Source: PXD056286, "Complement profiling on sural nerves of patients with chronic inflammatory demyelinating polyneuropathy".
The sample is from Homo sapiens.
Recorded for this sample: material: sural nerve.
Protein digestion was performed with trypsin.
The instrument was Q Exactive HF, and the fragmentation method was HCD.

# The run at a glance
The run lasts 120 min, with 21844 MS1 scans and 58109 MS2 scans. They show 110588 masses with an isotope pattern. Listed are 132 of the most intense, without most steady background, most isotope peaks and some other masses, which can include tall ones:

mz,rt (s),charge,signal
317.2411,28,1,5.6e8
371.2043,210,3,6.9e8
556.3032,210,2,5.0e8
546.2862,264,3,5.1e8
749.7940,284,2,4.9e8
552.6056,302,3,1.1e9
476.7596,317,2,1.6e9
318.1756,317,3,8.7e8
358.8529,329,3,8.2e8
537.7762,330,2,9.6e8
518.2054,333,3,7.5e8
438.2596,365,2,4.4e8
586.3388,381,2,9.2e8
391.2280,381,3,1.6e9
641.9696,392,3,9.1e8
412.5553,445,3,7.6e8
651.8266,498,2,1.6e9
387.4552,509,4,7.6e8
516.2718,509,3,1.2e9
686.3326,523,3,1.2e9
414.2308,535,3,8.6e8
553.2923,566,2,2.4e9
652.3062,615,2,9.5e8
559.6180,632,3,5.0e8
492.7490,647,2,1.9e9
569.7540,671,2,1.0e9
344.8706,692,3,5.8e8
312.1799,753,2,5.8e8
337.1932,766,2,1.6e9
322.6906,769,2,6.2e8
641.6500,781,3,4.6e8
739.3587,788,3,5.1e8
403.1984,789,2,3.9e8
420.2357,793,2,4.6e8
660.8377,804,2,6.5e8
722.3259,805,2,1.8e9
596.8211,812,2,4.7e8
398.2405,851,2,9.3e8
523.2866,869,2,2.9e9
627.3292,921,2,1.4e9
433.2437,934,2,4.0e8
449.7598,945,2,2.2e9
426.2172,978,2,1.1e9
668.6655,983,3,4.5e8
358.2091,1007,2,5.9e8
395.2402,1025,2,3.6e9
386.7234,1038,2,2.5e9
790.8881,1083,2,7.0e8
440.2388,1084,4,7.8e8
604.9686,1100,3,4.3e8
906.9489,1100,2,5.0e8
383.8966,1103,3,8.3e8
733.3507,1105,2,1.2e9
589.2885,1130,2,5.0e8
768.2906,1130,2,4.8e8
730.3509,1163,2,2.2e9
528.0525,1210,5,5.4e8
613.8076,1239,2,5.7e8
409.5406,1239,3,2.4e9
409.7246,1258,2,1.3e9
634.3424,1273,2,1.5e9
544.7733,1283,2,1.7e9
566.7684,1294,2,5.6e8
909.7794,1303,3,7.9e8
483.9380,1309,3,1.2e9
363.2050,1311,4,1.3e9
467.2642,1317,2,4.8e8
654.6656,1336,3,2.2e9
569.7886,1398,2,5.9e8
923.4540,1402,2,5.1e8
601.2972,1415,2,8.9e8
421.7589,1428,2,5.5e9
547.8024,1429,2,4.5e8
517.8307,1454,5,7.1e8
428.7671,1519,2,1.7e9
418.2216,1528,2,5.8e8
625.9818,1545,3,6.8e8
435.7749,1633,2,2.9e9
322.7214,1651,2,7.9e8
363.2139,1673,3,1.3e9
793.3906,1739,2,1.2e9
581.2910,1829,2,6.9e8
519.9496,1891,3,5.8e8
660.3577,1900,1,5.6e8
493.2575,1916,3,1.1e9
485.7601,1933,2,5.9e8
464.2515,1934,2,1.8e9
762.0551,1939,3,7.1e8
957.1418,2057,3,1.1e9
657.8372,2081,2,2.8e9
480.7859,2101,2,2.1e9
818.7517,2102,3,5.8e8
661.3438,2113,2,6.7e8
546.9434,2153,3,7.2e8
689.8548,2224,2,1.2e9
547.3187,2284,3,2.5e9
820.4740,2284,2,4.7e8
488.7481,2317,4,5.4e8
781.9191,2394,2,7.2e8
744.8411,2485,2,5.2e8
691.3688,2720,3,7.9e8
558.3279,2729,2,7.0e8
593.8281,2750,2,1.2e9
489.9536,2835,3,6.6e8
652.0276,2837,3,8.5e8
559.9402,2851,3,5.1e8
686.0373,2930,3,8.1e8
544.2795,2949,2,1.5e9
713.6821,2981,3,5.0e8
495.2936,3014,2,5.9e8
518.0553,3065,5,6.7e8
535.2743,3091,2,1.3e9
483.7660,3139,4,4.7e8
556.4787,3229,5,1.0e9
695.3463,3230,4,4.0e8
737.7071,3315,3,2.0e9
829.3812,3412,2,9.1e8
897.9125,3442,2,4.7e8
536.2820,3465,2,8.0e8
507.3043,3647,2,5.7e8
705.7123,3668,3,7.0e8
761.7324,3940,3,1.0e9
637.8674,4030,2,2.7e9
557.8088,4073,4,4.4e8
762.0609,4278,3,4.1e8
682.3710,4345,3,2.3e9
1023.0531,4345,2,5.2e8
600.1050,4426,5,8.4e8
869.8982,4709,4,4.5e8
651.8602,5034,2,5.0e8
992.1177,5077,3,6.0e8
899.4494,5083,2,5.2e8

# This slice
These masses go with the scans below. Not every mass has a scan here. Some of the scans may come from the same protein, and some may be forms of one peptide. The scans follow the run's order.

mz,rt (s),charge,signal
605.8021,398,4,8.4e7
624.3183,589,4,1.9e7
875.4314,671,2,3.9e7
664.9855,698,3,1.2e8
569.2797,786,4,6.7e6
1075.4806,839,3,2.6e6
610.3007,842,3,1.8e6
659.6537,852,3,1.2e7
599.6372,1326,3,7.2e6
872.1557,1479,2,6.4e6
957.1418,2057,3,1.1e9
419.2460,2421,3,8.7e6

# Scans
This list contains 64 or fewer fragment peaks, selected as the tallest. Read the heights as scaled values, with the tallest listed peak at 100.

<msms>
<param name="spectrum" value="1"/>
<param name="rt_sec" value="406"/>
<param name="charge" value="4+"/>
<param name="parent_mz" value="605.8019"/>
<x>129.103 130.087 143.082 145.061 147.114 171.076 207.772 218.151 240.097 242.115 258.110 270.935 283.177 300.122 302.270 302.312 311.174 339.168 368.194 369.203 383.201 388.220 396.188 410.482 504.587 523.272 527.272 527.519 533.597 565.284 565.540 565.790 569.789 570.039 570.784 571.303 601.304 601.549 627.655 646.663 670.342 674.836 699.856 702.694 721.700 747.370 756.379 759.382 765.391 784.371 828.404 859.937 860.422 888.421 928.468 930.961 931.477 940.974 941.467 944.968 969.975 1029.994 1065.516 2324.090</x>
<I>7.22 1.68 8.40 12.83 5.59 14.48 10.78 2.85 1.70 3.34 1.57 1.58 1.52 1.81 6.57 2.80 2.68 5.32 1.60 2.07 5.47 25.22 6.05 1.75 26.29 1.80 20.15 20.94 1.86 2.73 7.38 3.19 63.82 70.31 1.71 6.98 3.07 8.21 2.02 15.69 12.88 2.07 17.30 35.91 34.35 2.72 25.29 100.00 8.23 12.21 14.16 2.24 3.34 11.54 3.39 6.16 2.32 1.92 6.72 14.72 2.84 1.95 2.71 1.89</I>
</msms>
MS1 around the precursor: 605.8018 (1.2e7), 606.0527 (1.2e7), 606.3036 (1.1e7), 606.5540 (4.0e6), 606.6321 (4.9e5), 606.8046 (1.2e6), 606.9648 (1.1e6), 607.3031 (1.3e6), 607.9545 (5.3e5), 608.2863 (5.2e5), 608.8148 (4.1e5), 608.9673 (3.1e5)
Suggested sequence: GSP[Oxidation]GPAGPKGSP[Oxidation]GEAGRP[Oxidation]GEAGLP[Oxidation]GAK
How sure: leaning
Peak identities:
* 129.103 = y(1)-H2O
* 130.087 = y(1)-NH3
* 143.082 = internal-P[Oxidation]G-CO
* 145.061 = b(2)
* 147.114 = y(1)
* 171.076 = internal-P[Oxidation]G
* 218.151 = y(2)
* 240.097 = b(3)-H2O
* 242.115 = internal-P[Oxidation]GA
* 258.110 = b(3)
* 283.177 = internal-GPK
* 300.122 = internal-P[Oxidation]GE
* 339.168 = internal-P[Oxidation]GPA
* 383.201 = b(9)++
* 388.220 = y(4)
* 396.188 = internal-P[Oxidation]GPAG
* 504.587 = y(16)+++
* 533.597 = y(17)+++
* 569.789 = y(25)++++
* 570.039 = y(25)++++ isotope
* 571.303 = y(12)++
* 601.304 = prec-H2O++++
* 601.549 = prec-NH3++++
* 627.655 = y(20)+++
* 646.663 = y(21)+++
* 670.342 = y(22)+++
* 699.856 = y(15)++
* 702.694 = y(23)+++
* 721.700 = y(24)+++
* 756.379 = y(16)++
* 759.382 = y(25)+++
* 765.391 = b(9)
* 828.404 = y(18)++
* 928.468 = y(10)
* 940.974 = y(20)++

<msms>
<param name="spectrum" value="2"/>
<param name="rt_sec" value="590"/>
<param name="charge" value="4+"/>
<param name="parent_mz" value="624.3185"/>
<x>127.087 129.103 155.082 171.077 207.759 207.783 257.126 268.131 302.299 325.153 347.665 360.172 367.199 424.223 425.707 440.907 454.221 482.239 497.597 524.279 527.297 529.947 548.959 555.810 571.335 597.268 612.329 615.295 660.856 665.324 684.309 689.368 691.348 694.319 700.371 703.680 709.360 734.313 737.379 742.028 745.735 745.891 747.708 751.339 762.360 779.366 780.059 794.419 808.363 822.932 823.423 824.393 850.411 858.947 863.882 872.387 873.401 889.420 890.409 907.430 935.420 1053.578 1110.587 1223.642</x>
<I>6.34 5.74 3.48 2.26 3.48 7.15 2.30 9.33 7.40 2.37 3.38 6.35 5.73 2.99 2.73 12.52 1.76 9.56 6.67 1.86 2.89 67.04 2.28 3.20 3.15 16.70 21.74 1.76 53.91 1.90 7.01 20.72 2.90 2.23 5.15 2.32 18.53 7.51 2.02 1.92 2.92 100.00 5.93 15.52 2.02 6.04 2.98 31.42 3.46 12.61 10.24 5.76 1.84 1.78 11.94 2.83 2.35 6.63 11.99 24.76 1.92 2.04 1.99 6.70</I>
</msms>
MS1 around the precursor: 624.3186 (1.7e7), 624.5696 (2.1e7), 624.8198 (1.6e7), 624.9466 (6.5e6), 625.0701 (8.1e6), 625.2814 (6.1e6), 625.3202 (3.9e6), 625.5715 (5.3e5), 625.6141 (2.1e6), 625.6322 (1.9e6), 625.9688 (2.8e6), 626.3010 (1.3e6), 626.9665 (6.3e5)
Suggested sequence: VGPP[Oxidation]GPSGNAGPP[Oxidation]GPP[Oxidation]GPAGKEGGKGPR
How sure: leaning
Peak identities:
* 127.087 = internal-GP-CO
* 129.103 = a(2)
* 155.082 = internal-GP
* 171.077 = internal-P[Oxidation]G
* 268.131 = internal-GPP[Oxidation]
* 325.153 = internal-GPP[Oxidation]G
* 367.199 = b(4)
* 424.223 = b(5)
* 440.907 = y(14)+++
* 497.597 = y(16)+++
* 527.297 = y(11)++
* 529.947 = y(17)+++
* 548.959 = y(18)+++
* 555.810 = y(12)++
* 571.335 = y(6)
* 612.329 = y(13)++
* 660.856 = y(14)++
* 665.324 = b(8)
* 689.368 = y(15)++
* 700.371 = y(7)
* 737.379 = y(16)-NH3++
* 745.891 = y(16)++
* 747.708 = y(25)+++
* 779.366 = b(9)
* 780.059 = y(26)+++
* 794.419 = y(17)++
* 822.932 = y(18)++
* 850.411 = b(10)
* 889.420 = b(11)-H2O
* 890.409 = b(11)-NH3
* 907.430 = b(11)
* 1053.578 = y(11)
* 1110.587 = y(12)
* 1223.642 = y(13)

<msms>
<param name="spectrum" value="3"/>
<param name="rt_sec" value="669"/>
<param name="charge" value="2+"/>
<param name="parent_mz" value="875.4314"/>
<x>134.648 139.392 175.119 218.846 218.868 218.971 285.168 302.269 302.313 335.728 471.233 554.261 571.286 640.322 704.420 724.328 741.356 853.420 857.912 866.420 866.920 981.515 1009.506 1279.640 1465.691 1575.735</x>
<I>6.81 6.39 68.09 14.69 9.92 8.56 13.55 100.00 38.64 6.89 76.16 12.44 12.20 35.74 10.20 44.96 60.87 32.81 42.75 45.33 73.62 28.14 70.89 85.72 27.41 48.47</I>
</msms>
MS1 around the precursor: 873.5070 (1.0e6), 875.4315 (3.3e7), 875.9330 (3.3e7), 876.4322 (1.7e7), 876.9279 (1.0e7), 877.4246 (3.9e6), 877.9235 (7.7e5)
Suggested sequence: GARGEP[Oxidation]GPTGLP[Oxidation]GPP[Oxidation]GER
How sure: doubtful
Peak identities:
* 175.119 = y(1)
* 285.168 = b(3)
* 471.233 = b(5)
* 554.261 = y(5)-NH3
* 571.286 = y(5)
* 640.322 = y(13)++
* 724.328 = y(7)-NH3
* 741.356 = y(7)
* 866.420 = prec-H2O++
* 866.920 = prec-NH3++
* 981.515 = a(11)
* 1009.506 = b(11)
* 1279.640 = y(13)
* 1465.691 = y(15)
* 1575.735 = b(17)

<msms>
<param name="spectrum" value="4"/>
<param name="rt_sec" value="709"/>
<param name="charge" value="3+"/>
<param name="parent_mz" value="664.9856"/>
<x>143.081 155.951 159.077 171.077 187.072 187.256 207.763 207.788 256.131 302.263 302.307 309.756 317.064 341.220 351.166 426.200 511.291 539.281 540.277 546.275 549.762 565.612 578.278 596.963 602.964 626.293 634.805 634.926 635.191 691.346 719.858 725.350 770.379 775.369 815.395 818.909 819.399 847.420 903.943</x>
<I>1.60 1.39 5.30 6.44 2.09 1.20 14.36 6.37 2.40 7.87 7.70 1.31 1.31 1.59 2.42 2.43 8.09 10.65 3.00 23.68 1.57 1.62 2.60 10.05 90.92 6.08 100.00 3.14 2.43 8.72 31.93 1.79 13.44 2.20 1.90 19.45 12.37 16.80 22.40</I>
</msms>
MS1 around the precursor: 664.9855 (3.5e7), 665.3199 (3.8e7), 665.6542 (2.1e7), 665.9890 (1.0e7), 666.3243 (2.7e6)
Suggested sequence: GEP[Oxidation]GPTGLP[Oxidation]GPP[Oxidation]GERGGP[Oxidation]GSR
How sure: doubtful
Peak identities:
* 143.081 = internal-P[Oxidation]G-CO
* 159.077 = a(2)
* 171.077 = internal-P[Oxidation]G
* 187.072 = b(2)
* 256.131 = internal-GPT
* 426.200 = internal-P[Oxidation]GPTG
* 539.281 = internal-P[Oxidation]GPTGL
* 578.278 = y(12)++
* 602.964 = y(19)+++
* 626.293 = y(13)-NH3++
* 634.805 = y(13)++
* 691.346 = y(14)++
* 719.858 = y(15)++
* 725.350 = b(8)
* 770.379 = y(16)++
* 818.909 = y(17)++
* 847.420 = y(18)++
* 903.943 = y(19)++

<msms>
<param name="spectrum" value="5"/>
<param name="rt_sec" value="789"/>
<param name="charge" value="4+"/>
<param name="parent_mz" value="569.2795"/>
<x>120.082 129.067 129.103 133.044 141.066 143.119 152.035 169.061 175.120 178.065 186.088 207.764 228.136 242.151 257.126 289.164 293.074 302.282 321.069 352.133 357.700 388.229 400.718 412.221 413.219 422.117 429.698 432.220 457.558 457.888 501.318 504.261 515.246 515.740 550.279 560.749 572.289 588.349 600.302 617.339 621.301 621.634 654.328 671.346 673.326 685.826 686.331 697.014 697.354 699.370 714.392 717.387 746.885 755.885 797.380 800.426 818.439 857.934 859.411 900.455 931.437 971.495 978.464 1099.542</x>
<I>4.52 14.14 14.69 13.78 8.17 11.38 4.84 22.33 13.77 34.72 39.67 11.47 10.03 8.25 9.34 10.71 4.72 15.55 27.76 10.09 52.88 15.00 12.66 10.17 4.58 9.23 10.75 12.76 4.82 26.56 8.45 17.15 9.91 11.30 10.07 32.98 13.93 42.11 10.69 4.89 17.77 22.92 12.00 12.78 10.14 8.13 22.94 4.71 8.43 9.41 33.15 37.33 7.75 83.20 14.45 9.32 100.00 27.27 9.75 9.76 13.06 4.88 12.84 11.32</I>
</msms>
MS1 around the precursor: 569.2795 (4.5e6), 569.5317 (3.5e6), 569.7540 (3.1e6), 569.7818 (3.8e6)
Suggested sequence: GQAGVM[Oxidation]GFP[Oxidation]GP[Oxidation]KGAAGEPGKAGER
How sure: leaning
Peak identities:
* 120.082 = Imm-F
* 129.067 = internal-AG
* 169.061 = b(2)-NH3
* 175.120 = y(1)
* 186.088 = b(2)
* 228.136 = internal-AGV
* 242.151 = internal-P[Oxidation]K
* 257.126 = b(3)
* 352.133 = internal-M[Oxidation]GF
* 357.700 = y(7)++
* 412.221 = internal-P[Oxidation]GP[Oxidation]K
* 413.219 = b(5)
* 432.220 = y(4)
* 504.261 = y(16)+++
* 550.279 = y(12)++
* 572.289 = y(18)+++
* 617.339 = y(6)
* 621.301 = y(19)+++
* 621.634 = y(19)+++ isotope
* 654.328 = y(20)+++
* 673.326 = y(21)+++
* 697.014 = y(22)+++
* 697.354 = y(22)+++ isotope
* 699.370 = y(15)++
* 714.392 = y(7)
* 746.885 = y(16)-H2O++
* 755.885 = y(16)++
* 857.934 = y(18)++
* 900.455 = y(9)
* 931.437 = y(19)++
* 971.495 = y(10)
* 1099.542 = y(12)

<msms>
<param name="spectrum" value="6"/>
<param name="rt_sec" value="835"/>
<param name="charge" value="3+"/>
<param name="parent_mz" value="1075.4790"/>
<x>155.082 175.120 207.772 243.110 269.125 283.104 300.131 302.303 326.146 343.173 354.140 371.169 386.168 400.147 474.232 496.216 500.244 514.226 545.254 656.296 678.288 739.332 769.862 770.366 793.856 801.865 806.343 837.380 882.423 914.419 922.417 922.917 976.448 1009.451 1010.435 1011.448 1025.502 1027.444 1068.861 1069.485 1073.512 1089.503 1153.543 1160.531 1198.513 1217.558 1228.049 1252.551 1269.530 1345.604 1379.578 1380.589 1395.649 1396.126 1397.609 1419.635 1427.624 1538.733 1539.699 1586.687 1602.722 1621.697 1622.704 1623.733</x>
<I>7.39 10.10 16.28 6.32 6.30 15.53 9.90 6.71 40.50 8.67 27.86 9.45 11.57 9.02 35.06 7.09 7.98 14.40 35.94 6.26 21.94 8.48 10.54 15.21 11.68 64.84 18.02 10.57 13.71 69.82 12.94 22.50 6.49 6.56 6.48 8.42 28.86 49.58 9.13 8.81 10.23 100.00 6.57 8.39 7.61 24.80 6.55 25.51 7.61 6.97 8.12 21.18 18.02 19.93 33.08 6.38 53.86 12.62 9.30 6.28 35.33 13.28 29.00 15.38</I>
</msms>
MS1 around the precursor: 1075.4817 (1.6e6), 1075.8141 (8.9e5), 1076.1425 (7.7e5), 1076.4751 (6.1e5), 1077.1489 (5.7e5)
Suggested sequence: GANGAP[Oxidation]GNDGAKGDAGAPGAP[Oxidation]GSQGAP[Oxidation]GLQGM[Oxidation]P[Oxidation]GER
How sure: leaning
Peak identities:
* 155.082 = internal-PG
* 175.120 = y(1)
* 243.110 = b(3)
* 283.104 = b(4)-NH3
* 300.131 = b(4)
* 343.173 = y(3)-H2O
* 354.140 = b(5)-NH3
* 371.169 = b(5)
* 386.168 = internal-P[Oxidation]GSQ
* 400.147 = internal-P[Oxidation]GND
* 474.232 = y(4)
* 514.226 = internal-P[Oxidation]GSQGA
* 545.254 = y(10)++
* 678.288 = y(6)
* 739.332 = b(18)-NH3++
* 769.862 = y(16)-CH4SO++
* 770.366 = y(16)-CH4SO++ isotope
* 801.865 = y(16)++
* 806.343 = y(7)
* 837.380 = y(17)++
* 882.423 = y(19)-CH4SO++
* 914.419 = y(19)++
* 976.448 = y(9)
* 1009.451 = b(12)-NH3
* 1025.502 = y(10)-CH4SO
* 1069.485 = prec-H2O+++
* 1089.503 = y(10)
* 1160.531 = y(11)
* 1198.513 = b(14)
* 1217.558 = y(12)
* 1228.049 = y(27)++
* 1269.530 = b(15)
* 1345.604 = y(13)
* 1379.578 = b(17)-H2O
* 1380.589 = b(17)-NH3
* 1397.609 = b(17)
* 1427.624 = y(31)++
* 1539.699 = y(34)-H2O++
* 1602.722 = y(16)
* 1622.704 = b(20)

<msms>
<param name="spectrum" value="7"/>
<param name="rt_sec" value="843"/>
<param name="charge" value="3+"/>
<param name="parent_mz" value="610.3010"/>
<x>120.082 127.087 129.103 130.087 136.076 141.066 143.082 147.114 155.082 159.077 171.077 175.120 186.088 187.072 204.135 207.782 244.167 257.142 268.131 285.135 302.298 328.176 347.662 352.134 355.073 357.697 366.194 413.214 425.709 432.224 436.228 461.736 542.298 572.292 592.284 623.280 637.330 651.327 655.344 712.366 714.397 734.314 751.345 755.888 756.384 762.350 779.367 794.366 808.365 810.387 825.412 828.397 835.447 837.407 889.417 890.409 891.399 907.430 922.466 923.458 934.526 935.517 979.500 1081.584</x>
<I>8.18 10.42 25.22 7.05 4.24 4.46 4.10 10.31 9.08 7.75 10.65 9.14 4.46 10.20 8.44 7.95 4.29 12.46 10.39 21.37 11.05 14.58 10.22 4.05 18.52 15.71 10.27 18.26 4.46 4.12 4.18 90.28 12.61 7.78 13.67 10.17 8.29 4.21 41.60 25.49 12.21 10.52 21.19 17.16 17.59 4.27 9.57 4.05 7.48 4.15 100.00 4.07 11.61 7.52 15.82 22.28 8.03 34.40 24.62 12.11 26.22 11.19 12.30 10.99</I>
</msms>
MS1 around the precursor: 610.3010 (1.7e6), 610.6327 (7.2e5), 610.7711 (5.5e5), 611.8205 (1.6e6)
Suggested sequence: VGPP[Oxidation]GPSGNAGPP[Oxidation]GP[Oxidation]P[Oxidation]GPAGK
How sure: doubtful
Peak identities:
* 127.087 = internal-GP-CO
* 129.103 = a(2)
* 130.087 = y(1)-NH3
* 143.082 = internal-P[Oxidation]G-CO
* 147.114 = y(1)
* 155.082 = internal-GP
* 171.077 = internal-P[Oxidation]G
* 186.088 = internal-NA
* 204.135 = y(2)
* 268.131 = internal-GPP[Oxidation]
* 328.176 = y(7)++
* 413.214 = y(9)++
* 461.736 = y(10)++
* 542.298 = y(6)
* 655.344 = y(7)
* 712.366 = y(8)
* 762.350 = b(9)-NH3
* 779.367 = b(9)
* 825.412 = y(9)
* 828.397 = y(19)-NH3++
* 889.417 = b(11)-H2O
* 890.409 = b(11)-NH3
* 907.430 = b(11)
* 922.466 = y(10)

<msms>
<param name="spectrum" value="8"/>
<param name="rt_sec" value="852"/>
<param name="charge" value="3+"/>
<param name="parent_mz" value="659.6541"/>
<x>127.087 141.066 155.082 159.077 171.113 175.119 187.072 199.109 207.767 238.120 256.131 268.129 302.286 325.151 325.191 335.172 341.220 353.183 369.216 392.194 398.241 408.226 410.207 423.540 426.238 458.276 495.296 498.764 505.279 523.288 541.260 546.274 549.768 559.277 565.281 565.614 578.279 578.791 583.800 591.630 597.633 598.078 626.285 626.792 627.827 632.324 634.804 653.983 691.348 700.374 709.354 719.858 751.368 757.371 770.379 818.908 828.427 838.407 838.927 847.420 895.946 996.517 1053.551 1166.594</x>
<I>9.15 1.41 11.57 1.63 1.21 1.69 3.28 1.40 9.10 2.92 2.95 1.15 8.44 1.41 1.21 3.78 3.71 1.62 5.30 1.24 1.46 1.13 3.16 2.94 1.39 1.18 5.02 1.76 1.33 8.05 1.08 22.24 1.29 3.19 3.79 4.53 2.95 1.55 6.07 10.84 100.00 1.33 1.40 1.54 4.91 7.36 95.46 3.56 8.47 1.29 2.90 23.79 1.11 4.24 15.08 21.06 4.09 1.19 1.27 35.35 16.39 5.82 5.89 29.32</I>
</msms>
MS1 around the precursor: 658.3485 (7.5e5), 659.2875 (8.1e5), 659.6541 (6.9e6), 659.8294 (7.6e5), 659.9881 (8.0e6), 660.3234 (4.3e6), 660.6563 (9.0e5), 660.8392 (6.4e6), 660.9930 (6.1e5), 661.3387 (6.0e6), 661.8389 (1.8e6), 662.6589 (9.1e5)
Suggested sequence: GEPGPTGLP[Oxidation]GPP[Oxidation]GERGGP[Oxidation]GSR
How sure: leaning
Peak identities:
* 127.087 = internal-PG-CO
* 155.082 = internal-PG
* 159.077 = a(2)
* 171.113 = internal-GL
* 175.119 = y(1)
* 187.072 = b(2)
* 199.109 = internal-PT
* 256.131 = a(3)
* 268.129 = internal-P[Oxidation]GP
* 325.151 = internal-GPP[Oxidation]G
* 353.183 = internal-PGPT
* 369.216 = internal-PTGL
* 410.207 = internal-PGPTG
* 523.288 = internal-PGPTGL
* 541.260 = y(11)-NH3++
* 549.768 = y(11)++
* 565.281 = y(18)+++
* 565.614 = y(18)+++ isotope
* 578.279 = y(12)++
* 597.633 = y(19)+++
* 626.285 = y(13)-NH3++
* 626.792 = y(13)-NH3++ isotope
* 634.804 = y(13)++
* 653.983 = prec-NH3+++
* 691.348 = y(14)++
* 709.354 = b(8)
* 719.858 = y(15)++
* 770.379 = y(16)++
* 818.908 = y(17)++
* 838.407 = y(18)-H2O++
* 847.420 = y(18)++
* 895.946 = y(19)++

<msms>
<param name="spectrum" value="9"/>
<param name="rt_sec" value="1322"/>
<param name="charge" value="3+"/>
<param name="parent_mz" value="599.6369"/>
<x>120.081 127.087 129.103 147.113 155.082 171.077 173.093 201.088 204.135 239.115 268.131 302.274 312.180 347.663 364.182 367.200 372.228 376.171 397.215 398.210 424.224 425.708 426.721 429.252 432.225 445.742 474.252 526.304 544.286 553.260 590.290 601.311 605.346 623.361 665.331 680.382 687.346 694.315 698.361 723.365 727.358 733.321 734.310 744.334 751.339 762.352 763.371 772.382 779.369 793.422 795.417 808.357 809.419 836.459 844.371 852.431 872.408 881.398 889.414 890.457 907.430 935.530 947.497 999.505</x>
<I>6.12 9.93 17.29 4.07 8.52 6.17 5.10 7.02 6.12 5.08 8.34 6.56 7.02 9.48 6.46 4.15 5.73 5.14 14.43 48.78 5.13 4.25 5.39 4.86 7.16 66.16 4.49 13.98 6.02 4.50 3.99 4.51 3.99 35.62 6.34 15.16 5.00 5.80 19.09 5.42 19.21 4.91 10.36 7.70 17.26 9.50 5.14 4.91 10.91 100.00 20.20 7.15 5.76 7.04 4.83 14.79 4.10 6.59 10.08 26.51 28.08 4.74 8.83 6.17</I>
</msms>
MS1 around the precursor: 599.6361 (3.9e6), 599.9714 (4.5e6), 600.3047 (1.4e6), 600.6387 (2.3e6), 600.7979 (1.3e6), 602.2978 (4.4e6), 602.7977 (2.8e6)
Suggested sequence: VGPP[Oxidation]GPSGNAGPP[Oxidation]GPPGPAGK
How sure: leaning
Peak identities:
* 127.087 = internal-GP-CO
* 129.103 = a(2)
* 147.113 = y(1)
* 155.082 = internal-GP
* 171.077 = internal-P[Oxidation]G
* 204.135 = y(2)
* 268.131 = internal-GPP[Oxidation]
* 312.180 = y(7)++
* 367.200 = b(4)
* 372.228 = y(4)
* 397.215 = y(9)++
* 424.224 = b(5)
* 429.252 = y(5)
* 445.742 = y(10)++
* 474.252 = y(11)++
* 526.304 = y(6)
* 590.290 = b(7)-H2O
* 665.331 = b(8)
* 680.382 = y(8)
* 687.346 = y(16)++
* 762.352 = b(9)-NH3
* 763.371 = y(18)-H2O++
* 772.382 = y(18)++
* 779.369 = b(9)
* 793.422 = y(9)
* 889.414 = b(11)-H2O
* 907.430 = b(11)
* 947.497 = y(11)

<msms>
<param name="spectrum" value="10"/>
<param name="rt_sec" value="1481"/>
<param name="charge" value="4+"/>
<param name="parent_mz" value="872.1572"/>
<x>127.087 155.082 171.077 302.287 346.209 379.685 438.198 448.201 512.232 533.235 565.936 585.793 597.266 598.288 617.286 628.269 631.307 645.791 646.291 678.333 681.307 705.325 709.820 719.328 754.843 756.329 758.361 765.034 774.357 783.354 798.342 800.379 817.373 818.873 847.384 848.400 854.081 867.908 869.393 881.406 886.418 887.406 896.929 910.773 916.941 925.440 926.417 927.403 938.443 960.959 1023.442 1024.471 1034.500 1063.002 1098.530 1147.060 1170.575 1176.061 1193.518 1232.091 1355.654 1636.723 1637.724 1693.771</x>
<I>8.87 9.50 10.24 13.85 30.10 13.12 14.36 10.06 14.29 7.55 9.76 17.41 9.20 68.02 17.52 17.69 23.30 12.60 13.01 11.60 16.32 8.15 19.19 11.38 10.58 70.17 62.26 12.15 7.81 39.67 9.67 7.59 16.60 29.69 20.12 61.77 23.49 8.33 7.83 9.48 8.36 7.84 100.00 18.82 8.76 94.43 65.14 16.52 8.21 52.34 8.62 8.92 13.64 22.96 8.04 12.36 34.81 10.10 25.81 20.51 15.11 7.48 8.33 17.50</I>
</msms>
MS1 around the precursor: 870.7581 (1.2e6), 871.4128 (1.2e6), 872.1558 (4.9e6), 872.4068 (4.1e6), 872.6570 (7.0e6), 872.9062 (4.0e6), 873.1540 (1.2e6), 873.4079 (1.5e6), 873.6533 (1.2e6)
Suggested sequence: GAP[Oxidation]GDRGEP[Oxidation]GPP[Oxidation]GPAGFAGPPGADGQPGAKGEP[Oxidation]GDAGAK
How sure: doubtful
Peak identities:
* 127.087 = internal-GP-CO
* 155.082 = internal-GP
* 171.077 = internal-P[Oxidation]G
* 346.209 = y(4)
* 438.198 = internal-P[Oxidation]GPP[Oxidation]G
* 512.232 = b(11)++
* 565.936 = y(19)+++
* 585.793 = y(13)++
* 597.266 = b(13)++
* 598.288 = y(20)+++
* 628.269 = internal-P[Oxidation]GDRGE
* 631.307 = y(7)
* 645.791 = b(14)++
* 646.291 = b(14)++ isotope
* 678.333 = y(15)++
* 681.307 = b(15)++
* 709.820 = b(16)++
* 756.329 = b(8)
* 765.034 = y(26)+++
* 774.357 = b(17)-H2O++
* 783.354 = b(17)++
* 817.373 = y(9)
* 818.873 = b(18)++
* 847.384 = b(19)++
* 848.400 = y(19)++
* 854.081 = y(29)+++
* 867.908 = prec-NH3++++
* 887.406 = b(20)-NH3++
* 896.929 = y(20)++
* 910.773 = y(31)+++
* 925.440 = y(21)++
* 960.959 = y(22)++
* 1023.442 = b(11)
* 1034.500 = y(23)++
* 1063.002 = y(24)++
* 1098.530 = y(25)++
* 1147.060 = y(26)++
* 1170.575 = y(13)
* 1193.518 = b(13)
* 1232.091 = y(28)++
* 1355.654 = y(15)
* 1636.723 = b(18)
* 1637.724 = b(18) isotope
* 1693.771 = b(19)

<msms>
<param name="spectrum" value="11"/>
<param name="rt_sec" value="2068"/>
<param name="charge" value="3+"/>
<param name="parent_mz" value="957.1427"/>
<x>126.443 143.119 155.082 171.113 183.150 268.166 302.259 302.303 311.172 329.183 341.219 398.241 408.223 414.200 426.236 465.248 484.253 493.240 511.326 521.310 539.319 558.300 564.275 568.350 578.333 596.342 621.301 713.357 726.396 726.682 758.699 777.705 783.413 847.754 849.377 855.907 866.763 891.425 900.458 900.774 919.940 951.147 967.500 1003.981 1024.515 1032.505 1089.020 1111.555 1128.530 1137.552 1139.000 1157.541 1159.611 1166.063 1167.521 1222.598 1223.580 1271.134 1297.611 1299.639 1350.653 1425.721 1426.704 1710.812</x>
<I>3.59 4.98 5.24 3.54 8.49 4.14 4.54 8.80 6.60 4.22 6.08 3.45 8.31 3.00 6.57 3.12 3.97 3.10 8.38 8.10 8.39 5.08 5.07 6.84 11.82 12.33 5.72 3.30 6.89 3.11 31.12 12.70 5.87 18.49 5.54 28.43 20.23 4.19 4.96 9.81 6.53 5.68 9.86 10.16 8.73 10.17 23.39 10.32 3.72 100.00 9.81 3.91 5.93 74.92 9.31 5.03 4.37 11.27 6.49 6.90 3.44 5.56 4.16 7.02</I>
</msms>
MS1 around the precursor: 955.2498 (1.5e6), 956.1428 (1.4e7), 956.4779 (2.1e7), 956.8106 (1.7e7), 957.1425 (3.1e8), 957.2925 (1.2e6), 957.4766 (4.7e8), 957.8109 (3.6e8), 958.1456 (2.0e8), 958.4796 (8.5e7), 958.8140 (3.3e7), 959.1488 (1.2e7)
Suggested sequence: GLTGPIGPP[Oxidation]GPAGAP[Oxidation]GDKGESGPSGPAGPTGAR
How sure: leaning
Peak identities:
* 143.119 = a(2)
* 155.082 = internal-GP
* 171.113 = b(2)
* 268.166 = internal-GPI
* 311.172 = b(4)-H2O
* 329.183 = b(4)
* 398.241 = a(5)
* 408.223 = b(5)-H2O
* 414.200 = internal-P[Oxidation]GDK
* 426.236 = b(5)
* 484.253 = y(11)++
* 493.240 = internal-PP[Oxidation]GPAG
* 511.326 = a(6)
* 521.310 = b(6)-H2O
* 539.319 = b(6)
* 558.300 = y(6)
* 568.350 = a(7)
* 578.333 = b(7)-H2O
* 596.342 = b(7)
* 713.357 = y(16)++
* 726.396 = y(8)
* 783.413 = y(9)
* 855.907 = y(19)++
* 866.763 = y(30)+++
* 891.425 = y(20)++
* 919.940 = y(21)++
* 951.147 = prec-H2O+++
* 967.500 = y(11)
* 1003.981 = y(23)++
* 1024.515 = y(12)
* 1032.505 = y(24)++
* 1089.020 = y(25)++
* 1111.555 = y(13)
* 1128.530 = y(26)-H2O++
* 1137.552 = y(26)++
* 1157.541 = y(27)-NH3++
* 1159.611 = b(14)
* 1166.063 = y(27)++
* 1222.598 = y(28)++
* 1223.580 = y(14)-NH3
* 1271.134 = y(29)++
* 1297.611 = y(15)
* 1299.639 = y(30)++
* 1425.721 = y(16)
* 1426.704 = b(17)-H2O
* 1710.812 = y(19)

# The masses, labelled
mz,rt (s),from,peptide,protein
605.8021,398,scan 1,GSP[Oxidation]GPAGPKGSP[Oxidation]GEAGRP[Oxidation]GEAGLP[Oxidation]GAK (uncertain),"COL1A1, if the peptide is right"
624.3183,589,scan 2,VGPP[Oxidation]GPSGNAGPP[Oxidation]GPP[Oxidation]GPAGKEGGKGPR (uncertain),"COL1A1, if the peptide is right"
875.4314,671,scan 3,GARGEP[Oxidation]GPTGLP[Oxidation]GPP[Oxidation]GER (only a guess),"COL1A1, if the peptide is right"
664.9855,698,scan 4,GEP[Oxidation]GPTGLP[Oxidation]GPP[Oxidation]GERGGP[Oxidation]GSR (only a guess),"COL1A1, if the peptide is right"
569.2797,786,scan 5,GQAGVM[Oxidation]GFP[Oxidation]GP[Oxidation]KGAAGEPGKAGER (uncertain),"COL1A1, if the peptide is right"
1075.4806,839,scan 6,GANGAP[Oxidation]GNDGAKGDAGAPGAP[Oxidation]GSQGAP[Oxidation]GLQGM[Oxidation]P[Oxidation]GER (uncertain),"COL1A1, if the peptide is right"
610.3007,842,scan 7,VGPP[Oxidation]GPSGNAGPP[Oxidation]GP[Oxidation]P[Oxidation]GPAGK (only a guess),"COL1A1, if the peptide is right"
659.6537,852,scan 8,GEPGPTGLP[Oxidation]GPP[Oxidation]GERGGP[Oxidation]GSR (uncertain),"COL1A1, if the peptide is right"
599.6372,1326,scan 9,VGPP[Oxidation]GPSGNAGPP[Oxidation]GPPGPAGK (uncertain),"COL1A1, if the peptide is right"
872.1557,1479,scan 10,GAP[Oxidation]GDRGEP[Oxidation]GPP[Oxidation]GPAGFAGPPGADGQPGAKGEP[Oxidation]GDAGAK (only a guess),"COL1A1, if the peptide is right"
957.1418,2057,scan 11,GLTGPIGPP[Oxidation]GPAGAP[Oxidation]GDKGESGPSGPAGPTGAR (uncertain),"COL1A1, if the peptide is right"
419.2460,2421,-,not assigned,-